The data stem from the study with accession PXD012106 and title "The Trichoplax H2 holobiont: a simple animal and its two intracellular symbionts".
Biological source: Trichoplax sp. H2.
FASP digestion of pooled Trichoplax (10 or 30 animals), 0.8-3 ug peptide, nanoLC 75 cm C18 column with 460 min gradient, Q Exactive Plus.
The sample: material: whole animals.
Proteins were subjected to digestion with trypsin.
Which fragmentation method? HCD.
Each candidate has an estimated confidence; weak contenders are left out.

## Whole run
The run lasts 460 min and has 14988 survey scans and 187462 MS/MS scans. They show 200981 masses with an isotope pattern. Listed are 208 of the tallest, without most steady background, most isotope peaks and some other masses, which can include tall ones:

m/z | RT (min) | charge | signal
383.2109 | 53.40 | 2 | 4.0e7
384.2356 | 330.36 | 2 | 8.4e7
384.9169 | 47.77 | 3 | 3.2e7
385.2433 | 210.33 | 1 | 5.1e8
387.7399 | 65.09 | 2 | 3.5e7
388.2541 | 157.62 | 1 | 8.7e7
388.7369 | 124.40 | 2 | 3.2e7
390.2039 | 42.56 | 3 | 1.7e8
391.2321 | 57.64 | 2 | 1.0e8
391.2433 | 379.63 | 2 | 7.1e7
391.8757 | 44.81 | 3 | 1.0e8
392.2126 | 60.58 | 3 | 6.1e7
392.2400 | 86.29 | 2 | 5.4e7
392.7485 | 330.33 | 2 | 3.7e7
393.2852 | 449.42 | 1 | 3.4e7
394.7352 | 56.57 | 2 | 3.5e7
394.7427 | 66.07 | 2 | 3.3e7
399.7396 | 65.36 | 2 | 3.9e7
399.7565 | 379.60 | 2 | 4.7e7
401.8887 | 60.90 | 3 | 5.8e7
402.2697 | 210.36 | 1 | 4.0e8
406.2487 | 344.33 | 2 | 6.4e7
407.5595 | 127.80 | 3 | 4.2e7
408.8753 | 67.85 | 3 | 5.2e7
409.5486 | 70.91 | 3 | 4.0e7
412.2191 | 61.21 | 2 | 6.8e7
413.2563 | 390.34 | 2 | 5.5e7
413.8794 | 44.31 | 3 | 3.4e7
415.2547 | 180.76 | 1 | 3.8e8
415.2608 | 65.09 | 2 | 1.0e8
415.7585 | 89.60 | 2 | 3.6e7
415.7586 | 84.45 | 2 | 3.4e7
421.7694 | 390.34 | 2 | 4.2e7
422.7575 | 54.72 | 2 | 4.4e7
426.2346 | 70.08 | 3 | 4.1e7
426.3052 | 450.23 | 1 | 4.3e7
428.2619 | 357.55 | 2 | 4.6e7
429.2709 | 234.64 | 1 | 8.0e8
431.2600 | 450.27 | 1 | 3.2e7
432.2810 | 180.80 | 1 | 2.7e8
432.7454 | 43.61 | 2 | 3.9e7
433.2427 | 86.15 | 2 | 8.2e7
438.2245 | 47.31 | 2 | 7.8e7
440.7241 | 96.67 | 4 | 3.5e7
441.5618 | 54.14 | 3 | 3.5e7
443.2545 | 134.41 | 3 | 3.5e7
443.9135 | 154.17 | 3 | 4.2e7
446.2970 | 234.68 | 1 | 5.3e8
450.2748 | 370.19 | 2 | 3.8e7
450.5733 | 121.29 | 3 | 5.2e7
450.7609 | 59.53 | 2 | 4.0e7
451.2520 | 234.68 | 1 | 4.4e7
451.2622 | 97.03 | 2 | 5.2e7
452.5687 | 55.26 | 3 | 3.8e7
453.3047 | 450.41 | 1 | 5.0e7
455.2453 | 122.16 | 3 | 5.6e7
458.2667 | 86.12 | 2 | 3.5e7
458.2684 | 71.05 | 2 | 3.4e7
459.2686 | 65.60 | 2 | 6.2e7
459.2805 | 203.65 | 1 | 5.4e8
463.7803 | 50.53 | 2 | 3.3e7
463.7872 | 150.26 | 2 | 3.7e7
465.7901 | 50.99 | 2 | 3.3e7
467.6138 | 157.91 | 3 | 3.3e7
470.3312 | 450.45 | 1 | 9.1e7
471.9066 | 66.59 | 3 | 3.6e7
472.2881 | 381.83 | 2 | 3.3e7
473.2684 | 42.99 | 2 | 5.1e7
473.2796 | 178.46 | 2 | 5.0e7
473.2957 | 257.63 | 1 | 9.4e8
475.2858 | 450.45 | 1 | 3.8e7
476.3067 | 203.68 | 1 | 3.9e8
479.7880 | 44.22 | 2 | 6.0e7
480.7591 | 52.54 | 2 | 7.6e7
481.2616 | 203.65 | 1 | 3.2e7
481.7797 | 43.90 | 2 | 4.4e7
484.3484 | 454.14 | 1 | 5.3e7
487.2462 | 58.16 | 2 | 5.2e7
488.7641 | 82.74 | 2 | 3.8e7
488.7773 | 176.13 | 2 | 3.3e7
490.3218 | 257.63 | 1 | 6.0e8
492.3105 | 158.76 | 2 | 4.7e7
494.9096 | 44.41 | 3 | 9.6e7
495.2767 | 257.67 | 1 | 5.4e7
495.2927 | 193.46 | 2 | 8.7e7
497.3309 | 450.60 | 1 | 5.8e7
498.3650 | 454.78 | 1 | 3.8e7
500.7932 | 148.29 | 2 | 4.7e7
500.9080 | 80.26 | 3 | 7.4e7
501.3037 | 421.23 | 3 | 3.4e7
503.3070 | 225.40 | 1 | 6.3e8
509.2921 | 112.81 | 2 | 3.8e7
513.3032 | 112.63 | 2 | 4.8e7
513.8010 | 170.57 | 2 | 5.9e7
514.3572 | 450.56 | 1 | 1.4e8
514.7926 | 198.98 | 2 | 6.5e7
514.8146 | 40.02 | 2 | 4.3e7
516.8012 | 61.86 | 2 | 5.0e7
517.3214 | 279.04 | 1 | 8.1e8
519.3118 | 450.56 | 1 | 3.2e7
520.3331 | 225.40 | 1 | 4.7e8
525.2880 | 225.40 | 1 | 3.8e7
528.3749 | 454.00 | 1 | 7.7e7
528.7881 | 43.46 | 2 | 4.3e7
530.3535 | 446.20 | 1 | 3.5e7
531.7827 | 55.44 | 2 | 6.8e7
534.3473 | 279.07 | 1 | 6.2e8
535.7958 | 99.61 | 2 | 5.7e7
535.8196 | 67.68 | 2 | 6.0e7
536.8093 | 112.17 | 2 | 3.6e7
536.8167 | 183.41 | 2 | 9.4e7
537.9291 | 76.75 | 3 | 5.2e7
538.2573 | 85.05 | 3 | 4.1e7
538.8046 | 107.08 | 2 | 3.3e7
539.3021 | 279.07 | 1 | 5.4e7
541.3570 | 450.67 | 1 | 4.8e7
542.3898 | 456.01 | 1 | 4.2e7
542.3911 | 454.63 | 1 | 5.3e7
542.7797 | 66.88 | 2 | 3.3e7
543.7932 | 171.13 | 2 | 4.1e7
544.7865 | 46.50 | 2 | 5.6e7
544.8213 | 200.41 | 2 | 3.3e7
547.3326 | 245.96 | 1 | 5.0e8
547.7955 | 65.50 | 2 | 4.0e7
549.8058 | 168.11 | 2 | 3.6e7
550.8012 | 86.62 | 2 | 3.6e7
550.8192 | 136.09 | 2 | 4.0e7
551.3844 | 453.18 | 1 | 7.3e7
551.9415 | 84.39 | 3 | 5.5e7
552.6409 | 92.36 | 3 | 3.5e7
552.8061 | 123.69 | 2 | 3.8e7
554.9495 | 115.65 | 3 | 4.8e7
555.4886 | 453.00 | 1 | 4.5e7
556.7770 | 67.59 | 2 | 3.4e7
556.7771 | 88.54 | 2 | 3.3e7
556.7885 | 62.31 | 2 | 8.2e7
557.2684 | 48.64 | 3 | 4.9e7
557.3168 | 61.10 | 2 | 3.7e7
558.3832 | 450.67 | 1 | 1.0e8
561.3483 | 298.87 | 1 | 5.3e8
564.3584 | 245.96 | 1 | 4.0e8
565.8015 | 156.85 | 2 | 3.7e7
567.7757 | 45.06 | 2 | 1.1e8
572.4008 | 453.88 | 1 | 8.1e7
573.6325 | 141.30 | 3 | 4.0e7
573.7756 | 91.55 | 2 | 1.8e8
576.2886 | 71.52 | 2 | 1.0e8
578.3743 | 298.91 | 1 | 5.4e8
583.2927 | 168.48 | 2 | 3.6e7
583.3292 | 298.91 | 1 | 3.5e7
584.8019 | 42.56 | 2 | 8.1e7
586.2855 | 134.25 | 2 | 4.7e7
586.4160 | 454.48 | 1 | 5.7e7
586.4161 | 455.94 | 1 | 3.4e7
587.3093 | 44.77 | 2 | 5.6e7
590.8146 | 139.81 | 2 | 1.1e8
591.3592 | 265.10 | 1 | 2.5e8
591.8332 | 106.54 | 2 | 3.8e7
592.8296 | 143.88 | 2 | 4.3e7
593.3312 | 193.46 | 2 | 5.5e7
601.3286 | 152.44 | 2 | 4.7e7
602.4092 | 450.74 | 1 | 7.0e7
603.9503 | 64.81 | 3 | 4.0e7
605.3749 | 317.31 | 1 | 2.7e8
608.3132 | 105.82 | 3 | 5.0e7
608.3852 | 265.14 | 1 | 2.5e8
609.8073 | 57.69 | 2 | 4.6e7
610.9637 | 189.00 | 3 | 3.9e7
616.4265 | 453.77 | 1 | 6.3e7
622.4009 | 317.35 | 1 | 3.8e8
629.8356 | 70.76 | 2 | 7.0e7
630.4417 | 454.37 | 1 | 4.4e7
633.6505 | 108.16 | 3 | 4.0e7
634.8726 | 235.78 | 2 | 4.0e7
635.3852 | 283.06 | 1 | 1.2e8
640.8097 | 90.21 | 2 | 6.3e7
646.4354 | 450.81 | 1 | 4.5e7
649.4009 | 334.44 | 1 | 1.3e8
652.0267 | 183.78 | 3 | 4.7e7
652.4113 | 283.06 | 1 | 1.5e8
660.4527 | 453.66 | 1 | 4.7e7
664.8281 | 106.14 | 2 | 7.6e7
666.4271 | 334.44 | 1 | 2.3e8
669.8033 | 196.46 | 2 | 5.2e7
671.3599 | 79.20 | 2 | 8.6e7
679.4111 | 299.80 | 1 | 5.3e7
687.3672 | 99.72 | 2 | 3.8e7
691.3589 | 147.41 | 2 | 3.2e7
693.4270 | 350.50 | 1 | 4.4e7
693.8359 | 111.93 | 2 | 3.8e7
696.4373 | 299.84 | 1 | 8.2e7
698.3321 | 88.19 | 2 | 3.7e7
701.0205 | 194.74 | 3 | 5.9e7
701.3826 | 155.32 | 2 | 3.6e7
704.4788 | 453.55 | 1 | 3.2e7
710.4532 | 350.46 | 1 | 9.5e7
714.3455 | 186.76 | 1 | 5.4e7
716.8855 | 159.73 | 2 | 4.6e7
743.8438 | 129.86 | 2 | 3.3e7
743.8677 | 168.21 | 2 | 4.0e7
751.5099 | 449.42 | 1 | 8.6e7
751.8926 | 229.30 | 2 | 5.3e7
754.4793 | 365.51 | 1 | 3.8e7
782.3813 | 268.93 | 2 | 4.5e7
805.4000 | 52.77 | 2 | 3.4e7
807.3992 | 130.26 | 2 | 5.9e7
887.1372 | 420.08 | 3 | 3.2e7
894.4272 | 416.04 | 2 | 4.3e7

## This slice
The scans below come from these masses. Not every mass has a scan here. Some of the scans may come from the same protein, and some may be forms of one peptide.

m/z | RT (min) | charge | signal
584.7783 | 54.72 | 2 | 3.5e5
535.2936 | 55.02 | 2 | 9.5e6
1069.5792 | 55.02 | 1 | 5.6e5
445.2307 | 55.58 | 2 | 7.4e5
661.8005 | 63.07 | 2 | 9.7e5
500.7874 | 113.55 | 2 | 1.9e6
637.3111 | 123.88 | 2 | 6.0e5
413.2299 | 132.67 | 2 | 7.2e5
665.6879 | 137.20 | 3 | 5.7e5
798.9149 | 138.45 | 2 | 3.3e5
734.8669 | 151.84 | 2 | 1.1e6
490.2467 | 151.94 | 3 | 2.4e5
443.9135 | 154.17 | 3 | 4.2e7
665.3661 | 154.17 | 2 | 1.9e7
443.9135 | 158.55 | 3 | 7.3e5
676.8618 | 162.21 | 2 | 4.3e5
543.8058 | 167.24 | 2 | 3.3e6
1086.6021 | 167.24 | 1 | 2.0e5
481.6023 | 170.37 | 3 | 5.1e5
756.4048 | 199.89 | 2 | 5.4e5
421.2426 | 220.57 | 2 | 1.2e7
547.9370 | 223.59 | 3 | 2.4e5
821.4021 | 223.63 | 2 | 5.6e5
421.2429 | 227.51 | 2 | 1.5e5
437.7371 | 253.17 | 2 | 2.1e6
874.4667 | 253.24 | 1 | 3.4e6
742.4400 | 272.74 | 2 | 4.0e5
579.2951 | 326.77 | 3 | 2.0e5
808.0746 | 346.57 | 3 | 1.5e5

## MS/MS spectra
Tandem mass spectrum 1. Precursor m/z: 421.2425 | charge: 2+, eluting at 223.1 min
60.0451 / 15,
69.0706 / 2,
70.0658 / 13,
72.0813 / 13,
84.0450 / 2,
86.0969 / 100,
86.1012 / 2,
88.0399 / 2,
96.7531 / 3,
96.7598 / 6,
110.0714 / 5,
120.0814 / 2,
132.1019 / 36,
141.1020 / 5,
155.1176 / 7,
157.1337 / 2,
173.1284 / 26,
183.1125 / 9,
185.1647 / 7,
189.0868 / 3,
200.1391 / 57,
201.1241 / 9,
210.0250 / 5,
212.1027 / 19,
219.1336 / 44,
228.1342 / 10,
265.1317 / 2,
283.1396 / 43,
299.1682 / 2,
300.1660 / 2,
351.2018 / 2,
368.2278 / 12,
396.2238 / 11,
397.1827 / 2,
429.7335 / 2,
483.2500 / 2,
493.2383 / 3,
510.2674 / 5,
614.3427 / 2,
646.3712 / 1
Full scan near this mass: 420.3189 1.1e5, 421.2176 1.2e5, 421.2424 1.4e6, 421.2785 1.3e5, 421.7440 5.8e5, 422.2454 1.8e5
Fragment ions: 132.1019 is y1, 219.1336 is y2, 228.1342 is b2, 510.2674 is b5, 201.1241 is y2-18, 493.2383 is b5-17, 200.1391 is a2, 212.1027 is internal-PN, 283.1396 is internal-PNA, 396.2238 is internal-IPNA, 60.0451 is immonium S, 70.0658 is immonium P, 86.0969 is immonium L/I
Call: NIPNAISI
How sure: strong, 90%
Close rivals: none close

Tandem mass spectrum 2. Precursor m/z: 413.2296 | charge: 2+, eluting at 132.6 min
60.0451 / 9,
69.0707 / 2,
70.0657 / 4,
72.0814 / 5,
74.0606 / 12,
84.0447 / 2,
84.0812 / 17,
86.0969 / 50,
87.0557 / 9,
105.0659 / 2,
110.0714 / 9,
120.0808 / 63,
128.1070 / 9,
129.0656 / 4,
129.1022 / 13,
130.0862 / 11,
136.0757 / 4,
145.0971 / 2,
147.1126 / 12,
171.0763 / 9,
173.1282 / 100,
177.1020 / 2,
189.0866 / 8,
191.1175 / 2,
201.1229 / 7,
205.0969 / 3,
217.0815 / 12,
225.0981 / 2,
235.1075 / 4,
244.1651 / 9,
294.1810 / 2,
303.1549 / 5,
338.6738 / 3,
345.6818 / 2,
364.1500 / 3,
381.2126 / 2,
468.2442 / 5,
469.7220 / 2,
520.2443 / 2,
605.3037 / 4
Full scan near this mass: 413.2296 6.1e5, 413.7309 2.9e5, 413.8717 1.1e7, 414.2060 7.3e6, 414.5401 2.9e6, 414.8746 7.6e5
Fragment ions: 147.1126 is y1, 244.1651 is y2, 205.0969 is b2, 129.1022 is y1-18, 130.0862 is y1-17, 177.1020 is a2, 70.0657 is immonium P, 74.0606 is immonium T, 84.0812 is immonium K-17, 86.0969 is immonium L/I, 120.0808 is immonium F, 136.0757 is immonium Y
Call: FGLTYPK
How sure: strong, 95%
Close rivals: none close

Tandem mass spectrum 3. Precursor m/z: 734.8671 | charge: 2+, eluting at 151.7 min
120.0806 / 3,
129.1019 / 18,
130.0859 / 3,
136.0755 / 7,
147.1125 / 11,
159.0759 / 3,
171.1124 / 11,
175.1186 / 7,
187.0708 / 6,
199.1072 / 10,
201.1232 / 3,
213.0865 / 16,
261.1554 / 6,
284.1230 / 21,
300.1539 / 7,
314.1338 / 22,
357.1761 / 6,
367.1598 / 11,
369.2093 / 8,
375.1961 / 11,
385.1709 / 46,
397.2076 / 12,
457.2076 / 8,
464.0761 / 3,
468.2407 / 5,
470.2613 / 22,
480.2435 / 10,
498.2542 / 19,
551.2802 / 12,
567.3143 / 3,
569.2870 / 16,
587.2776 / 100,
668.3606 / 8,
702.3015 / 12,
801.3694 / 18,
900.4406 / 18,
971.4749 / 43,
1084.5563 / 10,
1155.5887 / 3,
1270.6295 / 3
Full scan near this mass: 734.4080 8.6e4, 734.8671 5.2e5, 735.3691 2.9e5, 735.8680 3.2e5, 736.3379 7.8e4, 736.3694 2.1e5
Fragment ions: 147.1125 is y1, 261.1554 is y2, 375.1961 is y3, 587.2776 is y5, 702.3015 is y6, 801.3694 is y7, 900.4406 is y8, 971.4749 is y9, 1084.5563 is y10, 1155.5887 is y11, 1270.6295 is y12, 199.1072 is b2, 314.1338 is b3, 385.1709 is b4, 498.2542 is b5, 569.2870 is b6, 668.3606 is b7, 129.1019 is y1-18, 130.0859 is y1-17, 367.1598 is b4-18, 480.2435 is b5-18, 551.2802 is b6-18, 171.1124 is a2, 357.1761 is a4, 470.2613 is a5, 159.0759 is internal-DA-28, 187.0708 is internal-DA, 213.0865 is internal-PD, 284.1230 is internal-PDA, 300.1539 is internal-DAI, 397.2076 is internal-PDAI, 468.2407 is internal-PDAIA, 567.3143 is internal-PDAIAV
Call: TPDAIAVVDPDNNK
How sure: very strong, 99%
Close rivals: none close

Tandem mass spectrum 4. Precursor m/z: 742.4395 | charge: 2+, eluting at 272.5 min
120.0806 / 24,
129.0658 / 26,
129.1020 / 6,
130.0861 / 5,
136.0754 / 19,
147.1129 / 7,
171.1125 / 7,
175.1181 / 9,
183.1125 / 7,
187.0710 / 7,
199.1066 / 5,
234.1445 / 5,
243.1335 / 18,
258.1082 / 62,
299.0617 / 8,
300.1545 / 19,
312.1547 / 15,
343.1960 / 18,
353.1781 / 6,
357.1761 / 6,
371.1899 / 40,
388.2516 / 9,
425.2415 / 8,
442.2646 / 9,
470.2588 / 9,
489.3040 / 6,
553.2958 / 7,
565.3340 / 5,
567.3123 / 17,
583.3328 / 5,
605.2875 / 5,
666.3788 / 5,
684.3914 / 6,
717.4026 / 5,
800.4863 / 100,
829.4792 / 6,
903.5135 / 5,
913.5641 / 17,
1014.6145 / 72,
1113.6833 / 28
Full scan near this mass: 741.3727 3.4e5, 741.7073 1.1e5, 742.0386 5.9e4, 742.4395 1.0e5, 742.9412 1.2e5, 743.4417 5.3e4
Fragment ions: 147.1129 is y1, 388.2516 is y4, 489.3040 is y5, 800.4863 is y8, 913.5641 is y9, 1014.6145 is y10, 1113.6833 is y11, 129.0658 is b2, 258.1082 is b3, 371.1899 is b4, 470.2588 is b5, 684.3914 is b7, 129.1020 is y1-18, 130.0861 is y1-17, 353.1781 is b4-18, 553.2958 is b6-18, 666.3788 is b7-18, 343.1960 is a4, 442.2646 is a5, 171.1125 is internal-GI, 187.0710 is internal-GE, 199.1066 is internal-PT, 243.1335 is internal-EL, 300.1545 is internal-GEL
Call: AGELVTLPTITGIAK
How sure: very strong, 99%
Close rivals: none close

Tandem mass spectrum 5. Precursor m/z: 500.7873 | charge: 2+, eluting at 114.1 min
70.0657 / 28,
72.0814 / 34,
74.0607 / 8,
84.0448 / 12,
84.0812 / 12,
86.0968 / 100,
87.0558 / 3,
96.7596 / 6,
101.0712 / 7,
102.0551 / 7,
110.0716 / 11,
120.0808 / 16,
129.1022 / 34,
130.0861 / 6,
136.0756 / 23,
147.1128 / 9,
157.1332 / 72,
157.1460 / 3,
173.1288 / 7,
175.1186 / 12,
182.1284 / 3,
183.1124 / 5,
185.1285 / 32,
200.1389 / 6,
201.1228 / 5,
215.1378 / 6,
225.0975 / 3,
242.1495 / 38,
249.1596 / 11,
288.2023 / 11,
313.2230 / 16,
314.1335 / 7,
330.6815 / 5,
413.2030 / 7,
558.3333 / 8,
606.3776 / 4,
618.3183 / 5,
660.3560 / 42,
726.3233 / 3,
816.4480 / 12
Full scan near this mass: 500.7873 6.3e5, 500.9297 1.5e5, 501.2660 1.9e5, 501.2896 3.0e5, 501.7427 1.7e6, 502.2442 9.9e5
Fragment ions: 147.1128 is y1, 660.3560 is y6, 330.6815 is y6(2+), 816.4480 is y8, 185.1285 is b2, 242.1495 is b3, 129.1022 is y1-18, 130.0861 is y1-17, 157.1332 is a2, 173.1288 is internal-VT-28, 183.1124 is internal-VT-18, 201.1228 is internal-VT, 314.1335 is internal-PTD, 413.2030 is internal-VPTD, 70.0657 is immonium P, 72.0814 is immonium V, 74.0607 is immonium T, 84.0812 is immonium K-17, 86.0968 is immonium L/I
Call: AIGVPTDVTK
How sure: strong, 90%
Close rivals: none close

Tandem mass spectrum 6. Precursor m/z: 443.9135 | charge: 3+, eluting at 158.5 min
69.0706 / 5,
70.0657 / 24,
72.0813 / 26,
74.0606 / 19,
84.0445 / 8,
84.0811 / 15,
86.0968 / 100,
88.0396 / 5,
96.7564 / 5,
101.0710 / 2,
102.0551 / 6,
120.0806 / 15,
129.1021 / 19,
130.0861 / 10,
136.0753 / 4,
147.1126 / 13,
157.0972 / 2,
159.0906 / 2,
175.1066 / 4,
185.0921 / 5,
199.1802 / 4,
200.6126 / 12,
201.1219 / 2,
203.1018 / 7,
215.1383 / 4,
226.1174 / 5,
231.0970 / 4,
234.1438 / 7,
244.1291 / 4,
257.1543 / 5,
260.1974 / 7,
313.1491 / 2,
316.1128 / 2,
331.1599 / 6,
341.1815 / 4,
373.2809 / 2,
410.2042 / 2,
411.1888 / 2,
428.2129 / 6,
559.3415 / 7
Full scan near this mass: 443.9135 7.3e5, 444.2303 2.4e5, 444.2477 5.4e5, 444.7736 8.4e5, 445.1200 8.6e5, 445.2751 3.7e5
Fragment ions: 147.1126 is y1, 74.0606 is y1(2+), 260.1974 is y2, 373.2809 is y3, 559.3415 is y5, 244.1291 is b2, 331.1599 is b3, 428.2129 is b4, 129.1021 is y1-18, 130.0861 is y1-17, 226.1174 is b2-18, 313.1491 is b3-18, 410.2042 is b4-18, 411.1888 is b4-17, 88.0396 is a1, 157.0972 is internal-SP-28, 185.0921 is internal-SP, 203.1018 is internal-TE-28, 215.1383 is internal-IT, 231.0970 is internal-TE, 316.1128 is internal-EAD, 70.0657 is immonium P, 84.0445 is immonium E-18, 84.0811 is immonium K-17, 86.0968 is immonium L/I, 102.0551 is immonium E
Call: DKSPITEADLLK
How sure: very strong, 99%
Close rivals: none close

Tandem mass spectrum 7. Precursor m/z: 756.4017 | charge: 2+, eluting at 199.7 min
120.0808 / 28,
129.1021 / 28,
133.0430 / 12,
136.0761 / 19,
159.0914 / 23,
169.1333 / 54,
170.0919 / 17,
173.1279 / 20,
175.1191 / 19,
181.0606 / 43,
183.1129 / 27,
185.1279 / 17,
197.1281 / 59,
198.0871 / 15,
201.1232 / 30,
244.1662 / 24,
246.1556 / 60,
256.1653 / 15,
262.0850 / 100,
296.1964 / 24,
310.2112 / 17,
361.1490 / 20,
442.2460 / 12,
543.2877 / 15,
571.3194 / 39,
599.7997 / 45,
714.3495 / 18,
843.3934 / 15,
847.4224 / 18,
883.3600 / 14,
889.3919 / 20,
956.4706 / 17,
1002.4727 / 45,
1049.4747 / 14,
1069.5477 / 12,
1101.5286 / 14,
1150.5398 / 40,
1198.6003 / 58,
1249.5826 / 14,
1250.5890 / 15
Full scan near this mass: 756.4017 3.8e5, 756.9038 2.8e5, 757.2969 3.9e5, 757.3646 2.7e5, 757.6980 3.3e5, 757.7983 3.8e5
Fragment ions: 244.1662 is y2, 889.3919 is y8, 1002.4727 is y9, 1101.5286 is y10, 1198.6003 is y11, 599.7997 is y11(2+), 201.1232 is b2, 129.1021 is y1-18, 183.1129 is b2-18, 296.1964 is b3-18, 173.1279 is a2, 310.2112 is internal-IPV
Call: VTIPVIDTNDEAPK
How sure: strong, 90%
Close rivals: none close
Apparently also in the isolation window: IAAWLLEGNPNNAK, 2+, precursor 755.90. Ions: 185.1279 is b2, 256.1653 is b3, 442.2460 is b4, 543.2877 is y5, 714.3495 is y7, 843.3934 is y8

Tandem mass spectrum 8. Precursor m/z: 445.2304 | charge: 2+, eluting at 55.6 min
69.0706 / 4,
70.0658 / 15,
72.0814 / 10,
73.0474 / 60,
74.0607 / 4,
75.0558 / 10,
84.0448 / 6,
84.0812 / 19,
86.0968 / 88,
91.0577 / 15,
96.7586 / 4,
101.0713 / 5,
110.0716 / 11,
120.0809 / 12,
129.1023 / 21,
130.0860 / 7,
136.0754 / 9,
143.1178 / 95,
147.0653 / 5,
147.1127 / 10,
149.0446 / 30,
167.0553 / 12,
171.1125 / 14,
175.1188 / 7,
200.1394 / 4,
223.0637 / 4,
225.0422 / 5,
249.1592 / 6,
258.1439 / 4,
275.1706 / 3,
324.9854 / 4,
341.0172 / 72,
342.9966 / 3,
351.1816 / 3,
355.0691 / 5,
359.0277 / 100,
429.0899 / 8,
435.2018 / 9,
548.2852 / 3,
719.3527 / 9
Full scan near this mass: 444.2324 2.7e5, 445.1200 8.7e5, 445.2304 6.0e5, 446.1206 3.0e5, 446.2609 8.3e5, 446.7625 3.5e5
Fragment ions: 147.1127 is y1, 275.1706 is y2, 435.2018 is y3, 548.2852 is y4, 719.3527 is y6, 171.1125 is b2, 129.1023 is y1-18, 130.0860 is y1-17, 258.1439 is y2-17, 143.1178 is a2, 200.1394 is a3, 84.0448 is immonium Q-17, 84.0812 is immonium K-17, 86.0968 is immonium L/I, 101.0713 is immonium Q
Call: GIGNIC[Carbamidomethyl]QK
How sure: very strong, 99%
Close rivals: none close

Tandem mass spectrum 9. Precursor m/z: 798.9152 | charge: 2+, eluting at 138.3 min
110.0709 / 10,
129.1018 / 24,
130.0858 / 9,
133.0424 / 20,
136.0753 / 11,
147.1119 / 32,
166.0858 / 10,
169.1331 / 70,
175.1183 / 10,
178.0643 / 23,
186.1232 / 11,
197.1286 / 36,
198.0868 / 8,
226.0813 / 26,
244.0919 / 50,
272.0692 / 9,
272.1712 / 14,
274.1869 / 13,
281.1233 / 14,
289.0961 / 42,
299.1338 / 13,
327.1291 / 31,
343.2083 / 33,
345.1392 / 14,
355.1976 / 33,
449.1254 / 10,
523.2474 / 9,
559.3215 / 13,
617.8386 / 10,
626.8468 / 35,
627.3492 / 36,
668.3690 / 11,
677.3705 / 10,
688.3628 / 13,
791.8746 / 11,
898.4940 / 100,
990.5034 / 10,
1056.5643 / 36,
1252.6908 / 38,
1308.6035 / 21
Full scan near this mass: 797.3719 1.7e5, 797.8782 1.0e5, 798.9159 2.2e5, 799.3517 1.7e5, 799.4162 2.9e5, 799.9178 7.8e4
Fragment ions: 147.1119 is y1, 559.3215 is y5, 688.3628 is y6, 898.4940 is y8, 1056.5643 is y10, 1252.6908 is y12, 626.8468 is y12(2+), 677.3705 is y13(2+), 244.0919 is b2, 345.1392 is b3, 129.1018 is y1-18, 130.0858 is y1-17, 617.8386 is y12-18(2+), 668.3690 is y13-18(2+), 226.0813 is b2-18, 327.1291 is b3-18, 523.2474 is b5-18, 169.1331 is internal-PV-28, 197.1286 is internal-PV, 355.1976 is internal-TPVG, 627.3492 is y12(2+)+i
Call: ENTPVGTPLEGNQIK
How sure: very strong, 99%
Close rivals: none close

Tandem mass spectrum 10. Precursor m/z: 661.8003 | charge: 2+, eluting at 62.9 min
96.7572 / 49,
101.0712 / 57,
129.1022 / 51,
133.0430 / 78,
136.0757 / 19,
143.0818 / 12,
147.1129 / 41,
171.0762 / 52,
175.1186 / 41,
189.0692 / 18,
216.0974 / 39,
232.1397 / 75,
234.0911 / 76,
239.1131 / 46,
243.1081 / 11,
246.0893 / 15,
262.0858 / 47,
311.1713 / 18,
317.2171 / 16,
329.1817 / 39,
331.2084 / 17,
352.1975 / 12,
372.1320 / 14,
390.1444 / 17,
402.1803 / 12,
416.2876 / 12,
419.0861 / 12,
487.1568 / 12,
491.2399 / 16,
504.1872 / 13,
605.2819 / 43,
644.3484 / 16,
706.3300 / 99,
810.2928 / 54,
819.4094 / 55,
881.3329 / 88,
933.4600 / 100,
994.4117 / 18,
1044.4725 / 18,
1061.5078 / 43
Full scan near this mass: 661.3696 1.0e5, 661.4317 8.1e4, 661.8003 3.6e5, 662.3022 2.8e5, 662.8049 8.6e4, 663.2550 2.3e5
Fragment ions: 175.1186 is y1, 232.1397 is y2, 331.2084 is y3, 491.2399 is y4, 605.2819 is y5, 706.3300 is y6, 819.4094 is y7, 933.4600 is y8, 1061.5078 is y9, 262.0858 is b2, 390.1444 is b3, 504.1872 is b4, 372.1320 is b3-18, 487.1568 is b4-17, 133.0430 is a1, 234.0911 is a2, 216.0974 is internal-TN, 243.1081 is internal-QN, 311.1713 is internal-NLT-18, 329.1817 is internal-NLT, 101.0712 is immonium Q
Call: C[Carbamidomethyl]TQNLTNC[Carbamidomethyl]VGR
How sure: very strong, 99%
Close rivals: none close

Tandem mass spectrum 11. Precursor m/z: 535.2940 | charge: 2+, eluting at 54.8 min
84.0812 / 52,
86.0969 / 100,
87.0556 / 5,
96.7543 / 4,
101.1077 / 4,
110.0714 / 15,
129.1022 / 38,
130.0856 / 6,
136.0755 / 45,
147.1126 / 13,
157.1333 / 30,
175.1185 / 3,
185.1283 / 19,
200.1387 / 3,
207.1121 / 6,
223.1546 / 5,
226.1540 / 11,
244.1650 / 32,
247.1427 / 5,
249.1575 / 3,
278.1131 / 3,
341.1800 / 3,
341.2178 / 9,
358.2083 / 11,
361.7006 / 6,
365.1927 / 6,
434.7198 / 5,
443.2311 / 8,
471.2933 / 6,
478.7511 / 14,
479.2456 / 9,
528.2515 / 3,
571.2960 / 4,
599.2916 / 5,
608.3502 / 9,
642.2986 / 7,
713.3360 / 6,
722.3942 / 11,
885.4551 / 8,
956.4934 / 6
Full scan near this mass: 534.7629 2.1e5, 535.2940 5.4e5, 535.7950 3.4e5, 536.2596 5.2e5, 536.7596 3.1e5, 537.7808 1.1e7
Fragment ions: 147.1126 is y1, 244.1650 is y2, 358.2083 is y3, 471.2933 is y4, 608.3502 is y5, 722.3942 is y6, 361.7006 is y6(2+), 885.4551 is y7, 443.2311 is y7(2+), 956.4934 is y8, 478.7511 is y8(2+), 185.1283 is b2, 599.2916 is b5, 129.1022 is y1-18, 130.0856 is y1-17, 226.1540 is y2-18, 341.1800 is y3-17, 434.7198 is y7-17(2+), 157.1333 is a2, 571.2960 is a5, 278.1131 is internal-YN, 365.1927 is internal-NHL, 84.0812 is immonium K-17, 86.0969 is immonium L/I, 87.0556 is immonium N, 101.1077 is immonium K, 110.0714 is immonium H, 136.0755 is immonium Y
Call: IAYNHLNPK
How sure: very strong, 99%
Close rivals: none close

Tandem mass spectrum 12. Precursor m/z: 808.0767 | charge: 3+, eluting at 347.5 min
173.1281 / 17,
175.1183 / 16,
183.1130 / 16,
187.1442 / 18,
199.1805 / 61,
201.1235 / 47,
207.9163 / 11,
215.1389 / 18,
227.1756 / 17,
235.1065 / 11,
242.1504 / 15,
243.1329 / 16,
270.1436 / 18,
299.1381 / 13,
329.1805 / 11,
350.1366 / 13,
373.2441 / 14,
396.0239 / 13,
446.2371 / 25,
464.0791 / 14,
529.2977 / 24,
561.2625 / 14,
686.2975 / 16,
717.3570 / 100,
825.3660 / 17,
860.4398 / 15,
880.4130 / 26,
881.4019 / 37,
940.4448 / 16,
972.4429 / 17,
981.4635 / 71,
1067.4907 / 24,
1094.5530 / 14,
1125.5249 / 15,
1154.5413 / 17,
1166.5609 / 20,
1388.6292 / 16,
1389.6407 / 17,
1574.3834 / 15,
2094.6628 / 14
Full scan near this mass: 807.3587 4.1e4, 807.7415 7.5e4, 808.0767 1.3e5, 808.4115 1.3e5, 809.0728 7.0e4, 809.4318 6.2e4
Fragment ions: 175.1183 is y1, 446.2371 is y4, 561.2625 is y5, 717.3570 is y7, 880.4130 is y8, 981.4635 is y9, 1094.5530 is y10, 201.1235 is b2, 529.2977 is b5, 183.1130 is b2-18, 270.1436 is b3-18, 173.1281 is a2, 187.1442 is internal-LT-28, 199.1805 is internal-IL-28, 215.1389 is internal-LT, 227.1756 is internal-IL, 242.1504 is internal-IQ, 243.1329 is internal-EI, 329.1805 is internal-SIQ
Call: VTSIQPGDVSTEILTYGVDAEAR via the M+1 peak
How sure: strong, 90%
Close rivals: none close

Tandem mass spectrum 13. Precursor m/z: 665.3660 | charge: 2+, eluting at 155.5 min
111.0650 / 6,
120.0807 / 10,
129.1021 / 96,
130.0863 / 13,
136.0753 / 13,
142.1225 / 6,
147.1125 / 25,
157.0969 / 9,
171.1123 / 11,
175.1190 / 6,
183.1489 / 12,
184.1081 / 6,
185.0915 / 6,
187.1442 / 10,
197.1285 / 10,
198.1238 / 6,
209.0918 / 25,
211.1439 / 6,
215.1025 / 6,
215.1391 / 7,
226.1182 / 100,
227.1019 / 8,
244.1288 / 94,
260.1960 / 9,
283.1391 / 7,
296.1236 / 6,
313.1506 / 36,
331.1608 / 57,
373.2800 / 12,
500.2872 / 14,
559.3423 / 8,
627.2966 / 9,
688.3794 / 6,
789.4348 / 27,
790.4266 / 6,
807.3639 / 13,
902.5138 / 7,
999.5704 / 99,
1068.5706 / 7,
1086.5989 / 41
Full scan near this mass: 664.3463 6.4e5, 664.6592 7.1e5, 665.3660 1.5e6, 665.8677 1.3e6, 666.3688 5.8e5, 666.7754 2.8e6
The same neutral mass as scan 6, at another charge, but 3 min earlier. Recurring here: scan 6's b2, b3, y1, y2, y3 and y5.
Fragment ions: 147.1125 is y1, 260.1960 is y2, 373.2800 is y3, 559.3423 is y5, 688.3794 is y6, 789.4348 is y7, 902.5138 is y8, 999.5704 is y9, 500.2872 is y9(2+), 1086.5989 is y10, 244.1288 is b2, 331.1608 is b3, 129.1021 is y1-18, 130.0863 is y1-17, 226.1182 is b2-18, 227.1019 is b2-17, 313.1506 is b3-18, 157.0969 is internal-SP-28, 183.1489 is internal-PI-28, 185.0915 is internal-SP, 187.1442 is internal-IT-28, 197.1285 is internal-IT-18, 211.1439 is internal-PI, 215.1391 is internal-IT, 627.2966 is internal-PITEAD
Call: DKSPITEADLLK
How sure: very strong, 99%
Close rivals: none close

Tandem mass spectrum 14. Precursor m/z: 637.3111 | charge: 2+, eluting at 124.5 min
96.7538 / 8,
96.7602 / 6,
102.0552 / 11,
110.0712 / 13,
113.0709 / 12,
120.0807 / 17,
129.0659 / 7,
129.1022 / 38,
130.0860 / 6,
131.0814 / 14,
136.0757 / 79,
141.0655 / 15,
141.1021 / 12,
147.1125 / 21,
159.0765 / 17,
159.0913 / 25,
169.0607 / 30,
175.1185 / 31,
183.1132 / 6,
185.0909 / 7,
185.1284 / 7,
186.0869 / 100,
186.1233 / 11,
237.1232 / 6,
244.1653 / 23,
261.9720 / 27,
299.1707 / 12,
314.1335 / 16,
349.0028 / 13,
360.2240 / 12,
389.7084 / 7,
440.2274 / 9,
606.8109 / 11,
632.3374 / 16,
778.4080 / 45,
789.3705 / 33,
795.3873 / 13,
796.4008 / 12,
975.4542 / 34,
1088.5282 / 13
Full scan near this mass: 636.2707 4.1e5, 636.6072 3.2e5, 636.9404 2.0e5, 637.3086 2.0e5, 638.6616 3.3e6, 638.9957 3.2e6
Fragment ions: 147.1125 is y1, 360.2240 is y4, 789.3705 is y8, 975.4542 is y9, 1088.5282 is y10, 186.0869 is b2, 299.1707 is b3, 129.1022 is y1-18, 130.0860 is y1-17, 169.0607 is b2-17, 102.0552 is immonium E, 159.0913 is immonium W
Call: GQIWNDAEAAAK
How sure: strong, 90%
Close rivals: none close

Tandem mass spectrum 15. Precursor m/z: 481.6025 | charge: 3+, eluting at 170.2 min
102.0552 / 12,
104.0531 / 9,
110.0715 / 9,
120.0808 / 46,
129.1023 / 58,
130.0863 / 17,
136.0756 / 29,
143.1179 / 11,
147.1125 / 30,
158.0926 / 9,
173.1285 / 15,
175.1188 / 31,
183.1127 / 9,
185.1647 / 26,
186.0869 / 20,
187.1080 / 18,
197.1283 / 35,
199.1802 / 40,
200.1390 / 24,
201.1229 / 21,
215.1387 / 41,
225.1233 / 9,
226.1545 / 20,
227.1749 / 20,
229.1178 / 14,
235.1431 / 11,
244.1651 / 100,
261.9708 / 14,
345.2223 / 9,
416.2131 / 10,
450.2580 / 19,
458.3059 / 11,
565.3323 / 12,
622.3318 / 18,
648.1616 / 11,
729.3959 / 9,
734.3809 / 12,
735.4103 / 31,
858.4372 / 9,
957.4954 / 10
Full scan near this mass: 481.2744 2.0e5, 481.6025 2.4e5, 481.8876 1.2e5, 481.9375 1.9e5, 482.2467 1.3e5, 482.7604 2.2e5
Fragment ions: none made
Call: unassigned

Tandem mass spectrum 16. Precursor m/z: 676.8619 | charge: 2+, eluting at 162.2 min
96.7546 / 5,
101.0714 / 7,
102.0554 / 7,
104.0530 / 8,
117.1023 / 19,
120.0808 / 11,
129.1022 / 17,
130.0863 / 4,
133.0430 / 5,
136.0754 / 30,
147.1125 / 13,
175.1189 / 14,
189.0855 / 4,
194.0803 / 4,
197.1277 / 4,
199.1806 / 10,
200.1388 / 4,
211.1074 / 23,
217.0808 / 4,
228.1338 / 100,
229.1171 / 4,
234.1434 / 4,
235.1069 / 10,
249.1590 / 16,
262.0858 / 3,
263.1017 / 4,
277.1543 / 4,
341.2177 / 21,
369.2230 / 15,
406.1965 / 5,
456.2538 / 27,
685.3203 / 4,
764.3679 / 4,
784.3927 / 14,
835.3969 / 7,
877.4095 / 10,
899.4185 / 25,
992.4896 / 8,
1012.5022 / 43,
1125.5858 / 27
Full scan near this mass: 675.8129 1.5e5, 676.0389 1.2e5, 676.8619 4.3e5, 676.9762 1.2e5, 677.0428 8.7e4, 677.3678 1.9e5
Fragment ions: 175.1189 is y1, 369.2230 is y3, 456.2538 is y4, 685.3203 is y6, 784.3927 is y7, 899.4185 is y8, 1012.5022 is y9, 1125.5858 is y10, 228.1338 is b2, 341.2177 is b3, 211.1074 is b2-17, 200.1388 is a2, 229.1171 is internal-LD, 101.0714 is immonium Q
Call: VQILDVNDSPPR
How sure: very strong, 99%
Close rivals: none close

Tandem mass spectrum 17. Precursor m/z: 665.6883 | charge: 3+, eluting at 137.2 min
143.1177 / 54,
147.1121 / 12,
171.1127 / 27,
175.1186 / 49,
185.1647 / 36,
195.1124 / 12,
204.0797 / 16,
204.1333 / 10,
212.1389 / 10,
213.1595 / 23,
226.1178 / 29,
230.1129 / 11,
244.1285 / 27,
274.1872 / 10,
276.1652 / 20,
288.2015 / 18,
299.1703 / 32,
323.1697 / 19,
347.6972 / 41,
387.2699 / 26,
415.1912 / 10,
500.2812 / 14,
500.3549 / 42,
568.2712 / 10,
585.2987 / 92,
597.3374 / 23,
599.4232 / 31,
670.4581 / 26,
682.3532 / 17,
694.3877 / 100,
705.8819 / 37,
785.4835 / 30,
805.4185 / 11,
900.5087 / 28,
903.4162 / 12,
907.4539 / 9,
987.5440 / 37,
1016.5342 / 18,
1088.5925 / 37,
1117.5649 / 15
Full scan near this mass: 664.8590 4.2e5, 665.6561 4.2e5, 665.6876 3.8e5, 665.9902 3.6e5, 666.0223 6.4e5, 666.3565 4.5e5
Fragment ions: 175.1186 is y1, 274.1872 is y2, 387.2699 is y3, 500.3549 is y4, 599.4232 is y5, 670.4581 is y6, 785.4835 is y7, 900.5087 is y8, 987.5440 is y9, 1088.5925 is y10, 705.8819 is y13(2+), 171.1127 is b2, 585.2987 is b6, 682.3532 is b7, 907.4539 is b9, 568.2712 is b6-17, 143.1177 is a2, 185.1647 is internal-VI-28, 195.1124 is internal-PP, 213.1595 is internal-VI, 226.1178 is internal-PQ, 230.1129 is internal-QT, 244.1285 is internal-DK, 323.1697 is internal-PPQ, 415.1912 is internal-DKGN
Call: AVDKGNPPQTSDDAVILVR
How sure: very strong, 99%
Close rivals: none close

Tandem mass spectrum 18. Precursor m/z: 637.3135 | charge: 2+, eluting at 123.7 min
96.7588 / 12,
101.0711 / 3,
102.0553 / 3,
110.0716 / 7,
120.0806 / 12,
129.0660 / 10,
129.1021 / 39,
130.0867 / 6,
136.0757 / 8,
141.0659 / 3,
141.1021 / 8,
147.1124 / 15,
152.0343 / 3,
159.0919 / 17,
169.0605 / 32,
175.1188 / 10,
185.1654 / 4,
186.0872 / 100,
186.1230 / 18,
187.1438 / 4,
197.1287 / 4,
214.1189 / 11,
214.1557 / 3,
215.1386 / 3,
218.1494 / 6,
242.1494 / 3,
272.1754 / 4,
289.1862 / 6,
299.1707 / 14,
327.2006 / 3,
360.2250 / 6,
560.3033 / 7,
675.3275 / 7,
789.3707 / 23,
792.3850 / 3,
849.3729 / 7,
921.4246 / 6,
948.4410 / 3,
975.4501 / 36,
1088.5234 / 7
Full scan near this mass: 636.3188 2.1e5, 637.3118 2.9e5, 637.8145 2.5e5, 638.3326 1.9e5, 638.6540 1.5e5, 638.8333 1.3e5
The same precursor as scan 14. Recurring here: scan 14's b2, b3, y1, y4, y8 and y9.
Fragment ions: 147.1124 is y1, 218.1494 is y2, 289.1862 is y3, 360.2250 is y4, 560.3033 is y6, 675.3275 is y7, 789.3707 is y8, 975.4501 is y9, 186.0872 is b2, 299.1707 is b3, 129.1021 is y1-18, 130.0867 is y1-17, 169.0605 is b2-17, 214.1189 is internal-AAA, 214.1557 is internal-QI-28, 242.1494 is internal-QI, 101.0711 is immonium Q, 102.0553 is immonium E, 159.0919 is immonium W
Call: GQIWNDAEAAAK
How sure: very strong, 99%
Close rivals: none close

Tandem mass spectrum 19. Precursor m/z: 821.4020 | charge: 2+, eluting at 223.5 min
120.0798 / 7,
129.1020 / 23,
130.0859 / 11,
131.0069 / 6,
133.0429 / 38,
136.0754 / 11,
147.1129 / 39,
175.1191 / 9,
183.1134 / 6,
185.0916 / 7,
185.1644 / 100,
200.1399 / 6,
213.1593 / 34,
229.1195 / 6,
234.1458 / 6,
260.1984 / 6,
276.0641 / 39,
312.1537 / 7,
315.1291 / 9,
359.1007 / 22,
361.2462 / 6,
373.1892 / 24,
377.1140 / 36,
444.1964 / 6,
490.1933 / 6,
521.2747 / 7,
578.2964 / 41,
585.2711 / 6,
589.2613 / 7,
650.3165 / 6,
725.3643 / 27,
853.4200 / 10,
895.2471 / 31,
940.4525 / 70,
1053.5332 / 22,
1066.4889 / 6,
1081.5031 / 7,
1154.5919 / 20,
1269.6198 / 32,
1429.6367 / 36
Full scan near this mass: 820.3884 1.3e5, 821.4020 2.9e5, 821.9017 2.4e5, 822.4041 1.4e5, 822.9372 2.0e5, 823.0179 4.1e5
Fragment ions: 147.1129 is y1, 260.1984 is y2, 361.2462 is y3, 521.2747 is y4, 578.2964 is y5, 725.3643 is y6, 853.4200 is y7, 940.4525 is y8, 1053.5332 is y9, 1154.5919 is y10, 1269.6198 is y11, 1429.6367 is y12, 213.1593 is b2, 373.1892 is b3, 589.2613 is b5, 129.1020 is y1-18, 130.0859 is y1-17, 185.1644 is a2, 276.0641 is internal-C[Carbamidomethyl]D, 359.1007 is internal-C[Carbamidomethyl]DT-18, 377.1140 is internal-C[Carbamidomethyl]DT, 490.1933 is internal-C[Carbamidomethyl]DTL, 120.0798 is immonium F, 133.0429 is immonium C(cam)
Call: LVC[Carbamidomethyl]DTLSQFGC[Carbamidomethyl]TLK
How sure: very strong, 99%
Close rivals: none close

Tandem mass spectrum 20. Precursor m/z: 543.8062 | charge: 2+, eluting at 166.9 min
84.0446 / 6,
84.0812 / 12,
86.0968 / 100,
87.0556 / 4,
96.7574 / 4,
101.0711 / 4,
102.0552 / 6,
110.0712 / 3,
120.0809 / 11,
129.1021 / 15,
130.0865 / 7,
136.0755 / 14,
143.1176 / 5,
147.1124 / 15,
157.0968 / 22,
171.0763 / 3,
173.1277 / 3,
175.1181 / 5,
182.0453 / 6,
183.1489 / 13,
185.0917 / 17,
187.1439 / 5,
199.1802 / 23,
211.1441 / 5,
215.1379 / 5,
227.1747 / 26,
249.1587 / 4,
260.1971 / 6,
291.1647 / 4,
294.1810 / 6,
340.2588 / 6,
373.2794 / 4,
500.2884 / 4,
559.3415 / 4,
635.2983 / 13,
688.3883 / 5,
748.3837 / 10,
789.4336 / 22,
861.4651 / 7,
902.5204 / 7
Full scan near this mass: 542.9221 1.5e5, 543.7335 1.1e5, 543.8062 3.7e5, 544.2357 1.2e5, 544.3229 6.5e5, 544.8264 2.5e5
Against scan 13, this peptide measures about 243.12 Da lighter. Shared peaks include scan 13's y1, y2, y3, y5, y6, y7, y8 and y9(2+).
Fragment ions: 147.1124 is y1, 260.1971 is y2, 373.2794 is y3, 559.3415 is y5, 688.3883 is y6, 789.4336 is y7, 902.5204 is y8, 500.2884 is y9(2+), 185.0917 is b2, 129.1021 is y1-18, 130.0865 is y1-17, 157.0968 is a2, 183.1489 is internal-PI-28, 187.1439 is internal-IT-28, 199.1802 is internal-LL-28, 211.1441 is internal-PI, 215.1379 is internal-IT, 227.1747 is internal-LL, 84.0446 is immonium E-18, 84.0812 is immonium K-17, 86.0968 is immonium L/I, 102.0552 is immonium E
Call: SPITEADLLK
How sure: very strong, 99%
Close rivals: none close

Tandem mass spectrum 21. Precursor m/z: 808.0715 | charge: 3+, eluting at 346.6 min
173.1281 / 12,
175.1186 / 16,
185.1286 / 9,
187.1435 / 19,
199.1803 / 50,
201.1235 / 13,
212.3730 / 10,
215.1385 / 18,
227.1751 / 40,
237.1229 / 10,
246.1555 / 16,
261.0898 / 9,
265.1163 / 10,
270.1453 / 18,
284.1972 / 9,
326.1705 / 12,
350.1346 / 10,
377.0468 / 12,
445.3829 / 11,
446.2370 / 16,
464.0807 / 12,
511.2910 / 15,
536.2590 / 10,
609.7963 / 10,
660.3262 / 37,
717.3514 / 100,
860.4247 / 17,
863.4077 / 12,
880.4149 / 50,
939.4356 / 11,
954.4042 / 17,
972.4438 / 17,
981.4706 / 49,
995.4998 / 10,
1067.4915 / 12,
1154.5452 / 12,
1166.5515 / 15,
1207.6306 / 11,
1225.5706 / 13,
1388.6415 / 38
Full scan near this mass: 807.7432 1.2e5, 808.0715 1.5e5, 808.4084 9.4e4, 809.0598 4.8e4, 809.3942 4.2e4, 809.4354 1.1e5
Fragment ions: 175.1186 is y1, 246.1555 is y2, 446.2370 is y4, 660.3262 is y6, 717.3514 is y7, 880.4149 is y8, 981.4706 is y9, 1207.6306 is y11, 201.1235 is b2, 270.1453 is b3-18, 173.1281 is a2, 187.1435 is internal-LT-28, 199.1803 is internal-IL-28, 215.1385 is internal-LT, 227.1751 is internal-IL, 237.1229 is internal-TY-28, 265.1163 is internal-TY
Call: VTSIQ[Deamidated]PGDVSTEILTYGVDAEAR
How sure: weak, 45%
Close rivals: VTSIQPGDVSTEILTYGVDAEAR via the M+1 peak [weak, 40%]

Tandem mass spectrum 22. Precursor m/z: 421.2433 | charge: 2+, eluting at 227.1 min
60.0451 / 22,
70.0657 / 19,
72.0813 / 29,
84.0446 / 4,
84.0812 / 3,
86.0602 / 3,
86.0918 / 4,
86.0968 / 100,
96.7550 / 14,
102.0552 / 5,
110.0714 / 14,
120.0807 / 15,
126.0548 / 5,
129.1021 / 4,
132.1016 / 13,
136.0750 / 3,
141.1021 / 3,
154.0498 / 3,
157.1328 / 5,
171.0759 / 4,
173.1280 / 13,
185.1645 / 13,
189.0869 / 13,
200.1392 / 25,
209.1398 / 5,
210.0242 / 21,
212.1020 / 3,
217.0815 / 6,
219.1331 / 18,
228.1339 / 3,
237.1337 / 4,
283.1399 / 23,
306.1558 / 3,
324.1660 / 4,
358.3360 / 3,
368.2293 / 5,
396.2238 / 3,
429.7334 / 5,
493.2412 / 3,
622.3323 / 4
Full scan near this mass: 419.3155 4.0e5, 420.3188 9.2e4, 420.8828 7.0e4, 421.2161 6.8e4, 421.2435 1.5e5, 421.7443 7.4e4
Same precursor as scan 1, but 4 min later. Recurring here: that scan's b2, y1 and y2.
Fragment ions: 132.1016 is y1, 219.1331 is y2, 228.1339 is b2, 493.2412 is b5-17, 200.1392 is a2, 212.1020 is internal-PN, 283.1399 is internal-PNA, 396.2238 is internal-IPNA, 60.0451 is immonium S, 70.0657 is immonium P, 86.0968 is immonium L/I
Call: NIPNAISI
How sure: strong, 90%
Close rivals: none close

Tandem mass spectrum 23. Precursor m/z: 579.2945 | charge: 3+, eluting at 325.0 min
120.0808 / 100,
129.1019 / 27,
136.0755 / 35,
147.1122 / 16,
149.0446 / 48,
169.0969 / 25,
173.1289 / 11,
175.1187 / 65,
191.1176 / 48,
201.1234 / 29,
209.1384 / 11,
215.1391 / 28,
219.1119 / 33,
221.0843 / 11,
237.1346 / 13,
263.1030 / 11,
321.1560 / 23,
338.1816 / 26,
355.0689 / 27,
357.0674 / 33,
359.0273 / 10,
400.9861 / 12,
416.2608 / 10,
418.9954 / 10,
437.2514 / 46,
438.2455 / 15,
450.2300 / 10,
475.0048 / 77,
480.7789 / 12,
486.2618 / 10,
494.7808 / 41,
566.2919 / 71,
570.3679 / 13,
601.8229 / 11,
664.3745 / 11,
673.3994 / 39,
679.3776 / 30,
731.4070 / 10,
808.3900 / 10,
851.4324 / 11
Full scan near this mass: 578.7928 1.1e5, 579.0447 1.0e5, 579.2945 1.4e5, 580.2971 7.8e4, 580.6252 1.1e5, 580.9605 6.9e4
Fragment ions: none made
Call: not identified

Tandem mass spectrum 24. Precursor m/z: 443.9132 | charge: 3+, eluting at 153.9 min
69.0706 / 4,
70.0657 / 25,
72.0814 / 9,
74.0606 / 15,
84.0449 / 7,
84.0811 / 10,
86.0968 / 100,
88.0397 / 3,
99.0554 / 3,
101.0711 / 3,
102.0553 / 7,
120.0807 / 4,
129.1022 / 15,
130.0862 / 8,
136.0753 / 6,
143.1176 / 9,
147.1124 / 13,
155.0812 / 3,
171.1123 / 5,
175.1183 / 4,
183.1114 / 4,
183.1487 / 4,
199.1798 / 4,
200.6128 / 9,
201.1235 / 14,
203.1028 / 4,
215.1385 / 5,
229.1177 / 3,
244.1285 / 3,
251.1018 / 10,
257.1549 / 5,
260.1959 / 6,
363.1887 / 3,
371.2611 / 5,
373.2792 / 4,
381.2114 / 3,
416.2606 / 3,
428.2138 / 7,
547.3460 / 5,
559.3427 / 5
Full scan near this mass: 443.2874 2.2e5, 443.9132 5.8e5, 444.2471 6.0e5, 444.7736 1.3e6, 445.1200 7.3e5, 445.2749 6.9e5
The same neutral mass as scan 13, in a different charge state, but 2 min earlier. The peaks in common include scan 13's b2, y1, y2, y3 and y5.
Fragment ions: 147.1124 is y1, 74.0606 is y1(2+), 260.1959 is y2, 373.2792 is y3, 559.3427 is y5, 244.1285 is b2, 428.2138 is b4, 129.1022 is y1-18, 130.0862 is y1-17, 88.0397 is a1, 201.1235 is internal-DL-28, 215.1385 is internal-IT, 229.1177 is internal-DL, 70.0657 is immonium P, 84.0449 is immonium E-18, 84.0811 is immonium K-17, 86.0968 is immonium L/I, 102.0553 is immonium E
Call: DKSPITEADLLK
How sure: very strong, 99%
Close rivals: none close

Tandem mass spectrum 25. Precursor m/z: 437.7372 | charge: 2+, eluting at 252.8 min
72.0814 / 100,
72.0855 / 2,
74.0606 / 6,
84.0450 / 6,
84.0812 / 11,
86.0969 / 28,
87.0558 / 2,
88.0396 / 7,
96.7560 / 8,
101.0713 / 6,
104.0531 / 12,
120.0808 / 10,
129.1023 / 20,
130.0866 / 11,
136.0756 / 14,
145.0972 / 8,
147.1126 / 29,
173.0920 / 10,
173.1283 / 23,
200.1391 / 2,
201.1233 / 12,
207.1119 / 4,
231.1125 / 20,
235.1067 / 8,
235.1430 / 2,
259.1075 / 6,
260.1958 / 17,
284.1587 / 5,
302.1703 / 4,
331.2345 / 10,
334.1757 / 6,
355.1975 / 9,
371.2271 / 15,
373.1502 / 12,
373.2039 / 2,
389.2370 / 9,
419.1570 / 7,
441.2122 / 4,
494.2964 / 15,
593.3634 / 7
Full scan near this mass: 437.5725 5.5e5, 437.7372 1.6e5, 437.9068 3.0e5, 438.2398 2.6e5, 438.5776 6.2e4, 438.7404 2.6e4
Fragment ions: 147.1126 is y1, 260.1958 is y2, 389.2370 is y3, 259.1075 is b2, 373.1502 is b3, 129.1023 is y1-18, 130.0866 is y1-17, 371.2271 is y3-18, 84.0450 is a1, 231.1125 is a2, 84.0812 is immonium K-17, 86.0969 is immonium L/I, 87.0558 is immonium N, 101.0713 is immonium Q, 120.0808 is immonium F
Call: [Gln->pyro-Glu]-QFNIELK
How sure: very strong, 99%
Close rivals: none close
Apparently also in the isolation window: TVTAMDVVYALK, 3+, precursor 437.57. Ions: 201.1233 is b2, 302.1703 is b3, 331.2345 is y3, 494.2964 is y4, 593.3634 is y5

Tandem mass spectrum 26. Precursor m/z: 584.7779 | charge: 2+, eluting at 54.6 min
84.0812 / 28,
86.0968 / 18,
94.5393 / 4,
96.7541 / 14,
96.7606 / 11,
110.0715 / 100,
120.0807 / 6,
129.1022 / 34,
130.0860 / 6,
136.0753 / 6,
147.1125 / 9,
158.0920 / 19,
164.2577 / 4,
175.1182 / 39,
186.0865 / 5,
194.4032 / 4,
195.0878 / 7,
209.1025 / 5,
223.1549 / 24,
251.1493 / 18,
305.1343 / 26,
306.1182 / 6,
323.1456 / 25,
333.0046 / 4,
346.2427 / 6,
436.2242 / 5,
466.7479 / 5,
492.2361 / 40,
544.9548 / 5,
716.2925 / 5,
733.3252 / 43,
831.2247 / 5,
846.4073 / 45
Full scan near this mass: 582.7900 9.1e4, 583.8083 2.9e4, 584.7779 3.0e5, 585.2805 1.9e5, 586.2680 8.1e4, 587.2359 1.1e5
Fragment ions: 175.1182 is y1, 733.3252 is y5, 846.4073 is y6, 492.2361 is y7(2+), 186.0865 is b2, 323.1456 is b3, 436.2242 is b4, 716.2925 is y5-17, 305.1343 is b3-18, 306.1182 is b3-17, 158.0920 is a2, 209.1025 is internal-AH, 223.1549 is internal-HI-28, 251.1493 is internal-HI, 86.0968 is immonium L/I, 110.0715 is immonium H
Call: NAHINEWER
How sure: moderate, 80%
Close rivals: none close

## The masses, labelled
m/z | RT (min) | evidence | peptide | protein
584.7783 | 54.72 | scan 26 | NAHINEWER (uncertain) | Fatty acid synthase (B3RY39), if the peptide is right
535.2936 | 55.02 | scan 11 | IAYNHLNPK | Lipoxygenase domain-containing protein (B3RR87)
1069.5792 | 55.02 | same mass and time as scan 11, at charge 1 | IAYNHLNPK | Lipoxygenase domain-containing protein (B3RR87)
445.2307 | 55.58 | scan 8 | GIGNIC[Carbamidomethyl]QK | L-serine ammonia-lyase (B3S1X5)
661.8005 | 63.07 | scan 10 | C[Carbamidomethyl]TQNLTNC[Carbamidomethyl]VGR | Fatty acid synthase (B3RY39)
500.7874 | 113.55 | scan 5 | AIGVPTDVTK | Fatty acid synthase (B3RY39)
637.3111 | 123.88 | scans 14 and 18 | GQIWNDAEAAAK | L-serine ammonia-lyase (B3S1X5)
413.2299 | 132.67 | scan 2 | FGLTYPK | Fatty acid synthase (B3RY39)
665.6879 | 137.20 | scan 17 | AVDKGNPPQTSDDAVILVR | Cadherin domain-containing protein (B3RVM9)
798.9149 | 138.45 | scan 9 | ENTPVGTPLEGNQIK | Cadherin domain-containing protein (B3RVM9)
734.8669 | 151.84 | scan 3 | TPDAIAVVDPDNNK | Fatty acid synthase (B3RY39)
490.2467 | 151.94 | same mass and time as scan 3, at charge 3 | TPDAIAVVDPDNNK | Fatty acid synthase (B3RY39)
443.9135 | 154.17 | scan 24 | DKSPITEADLLK | Lipoxygenase domain-containing protein (B3RR87)
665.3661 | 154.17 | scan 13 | DKSPITEADLLK | Lipoxygenase domain-containing protein (B3RR87)
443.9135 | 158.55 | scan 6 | DKSPITEADLLK | Lipoxygenase domain-containing protein (B3RR87)
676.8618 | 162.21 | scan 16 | VQILDVNDSPPR | Cadherin domain-containing protein (B3RVM9)
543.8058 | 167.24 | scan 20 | SPITEADLLK | Lipoxygenase domain-containing protein (B3RR87)
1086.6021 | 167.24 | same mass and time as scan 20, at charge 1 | SPITEADLLK | Lipoxygenase domain-containing protein (B3RR87)
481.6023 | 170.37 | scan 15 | not assigned | -
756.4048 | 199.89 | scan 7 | VTIPVIDTNDEAPK | Cadherin domain-containing protein (B3RVM9)
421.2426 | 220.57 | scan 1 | NIPNAISI | Lipoxygenase domain-containing protein (B3RR87)
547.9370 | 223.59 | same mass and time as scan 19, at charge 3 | LVC[Carbamidomethyl]DTLSQFGC[Carbamidomethyl]TLK | Fatty acid synthase (B3RY39)
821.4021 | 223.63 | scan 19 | LVC[Carbamidomethyl]DTLSQFGC[Carbamidomethyl]TLK | Fatty acid synthase (B3RY39)
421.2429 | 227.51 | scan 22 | NIPNAISI | Lipoxygenase domain-containing protein (B3RR87)
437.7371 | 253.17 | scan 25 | [Gln->pyro-Glu]-QFNIELK | Lipoxygenase domain-containing protein (B3RR87)
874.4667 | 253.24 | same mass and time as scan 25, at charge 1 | [Gln->pyro-Glu]-QFNIELK | Lipoxygenase domain-containing protein (B3RR87)
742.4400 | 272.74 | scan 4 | AGELVTLPTITGIAK | L-serine ammonia-lyase (B3S1X5)
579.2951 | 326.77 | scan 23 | not assigned | -
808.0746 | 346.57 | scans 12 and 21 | VTSIQPGDVSTEILTYGVDAEAR via the M+1 peak | Fatty acid synthase (B3RY39)

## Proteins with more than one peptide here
- Scans 1, 6, 11, 13, 20, 22, 24 and 25: 5 peptides of Lipoxygenase domain-containing protein (TRIADDRAFT_63720, B3RR87, Trichoplax adhaerens). These scans cover residues 578-589, 623-629 and 644-660 of its 660 residues.
- Scans 2, 3, 5, 10, 12, 19 and 21: 6 peptides of Fatty acid synthase (TRIADDRAFT_25485, B3RY39, Trichoplax adhaerens). These scans cover residues 20-33, 862-872, 886-899, 933-939, 1022-1031 and 1145-1167 of its 1212 residues. Scan 26 may belong here too.
- Scans 4, 8, 14 and 18: 3 peptides of L-serine ammonia-lyase (TRIADDRAFT_28057, B3S1X5, Trichoplax adhaerens). These scans cover residues 43-50, 109-120 and 205-219 of its 319 residues.
- Scans 7, 9, 16 and 17: 4 peptides of Cadherin domain-containing protein (TRIADDRAFT_84, B3RVM9, Trichoplax adhaerens). These scans cover residues 707-725, 925-938, 1376-1390 and 1463-1474 of its 2004 residues.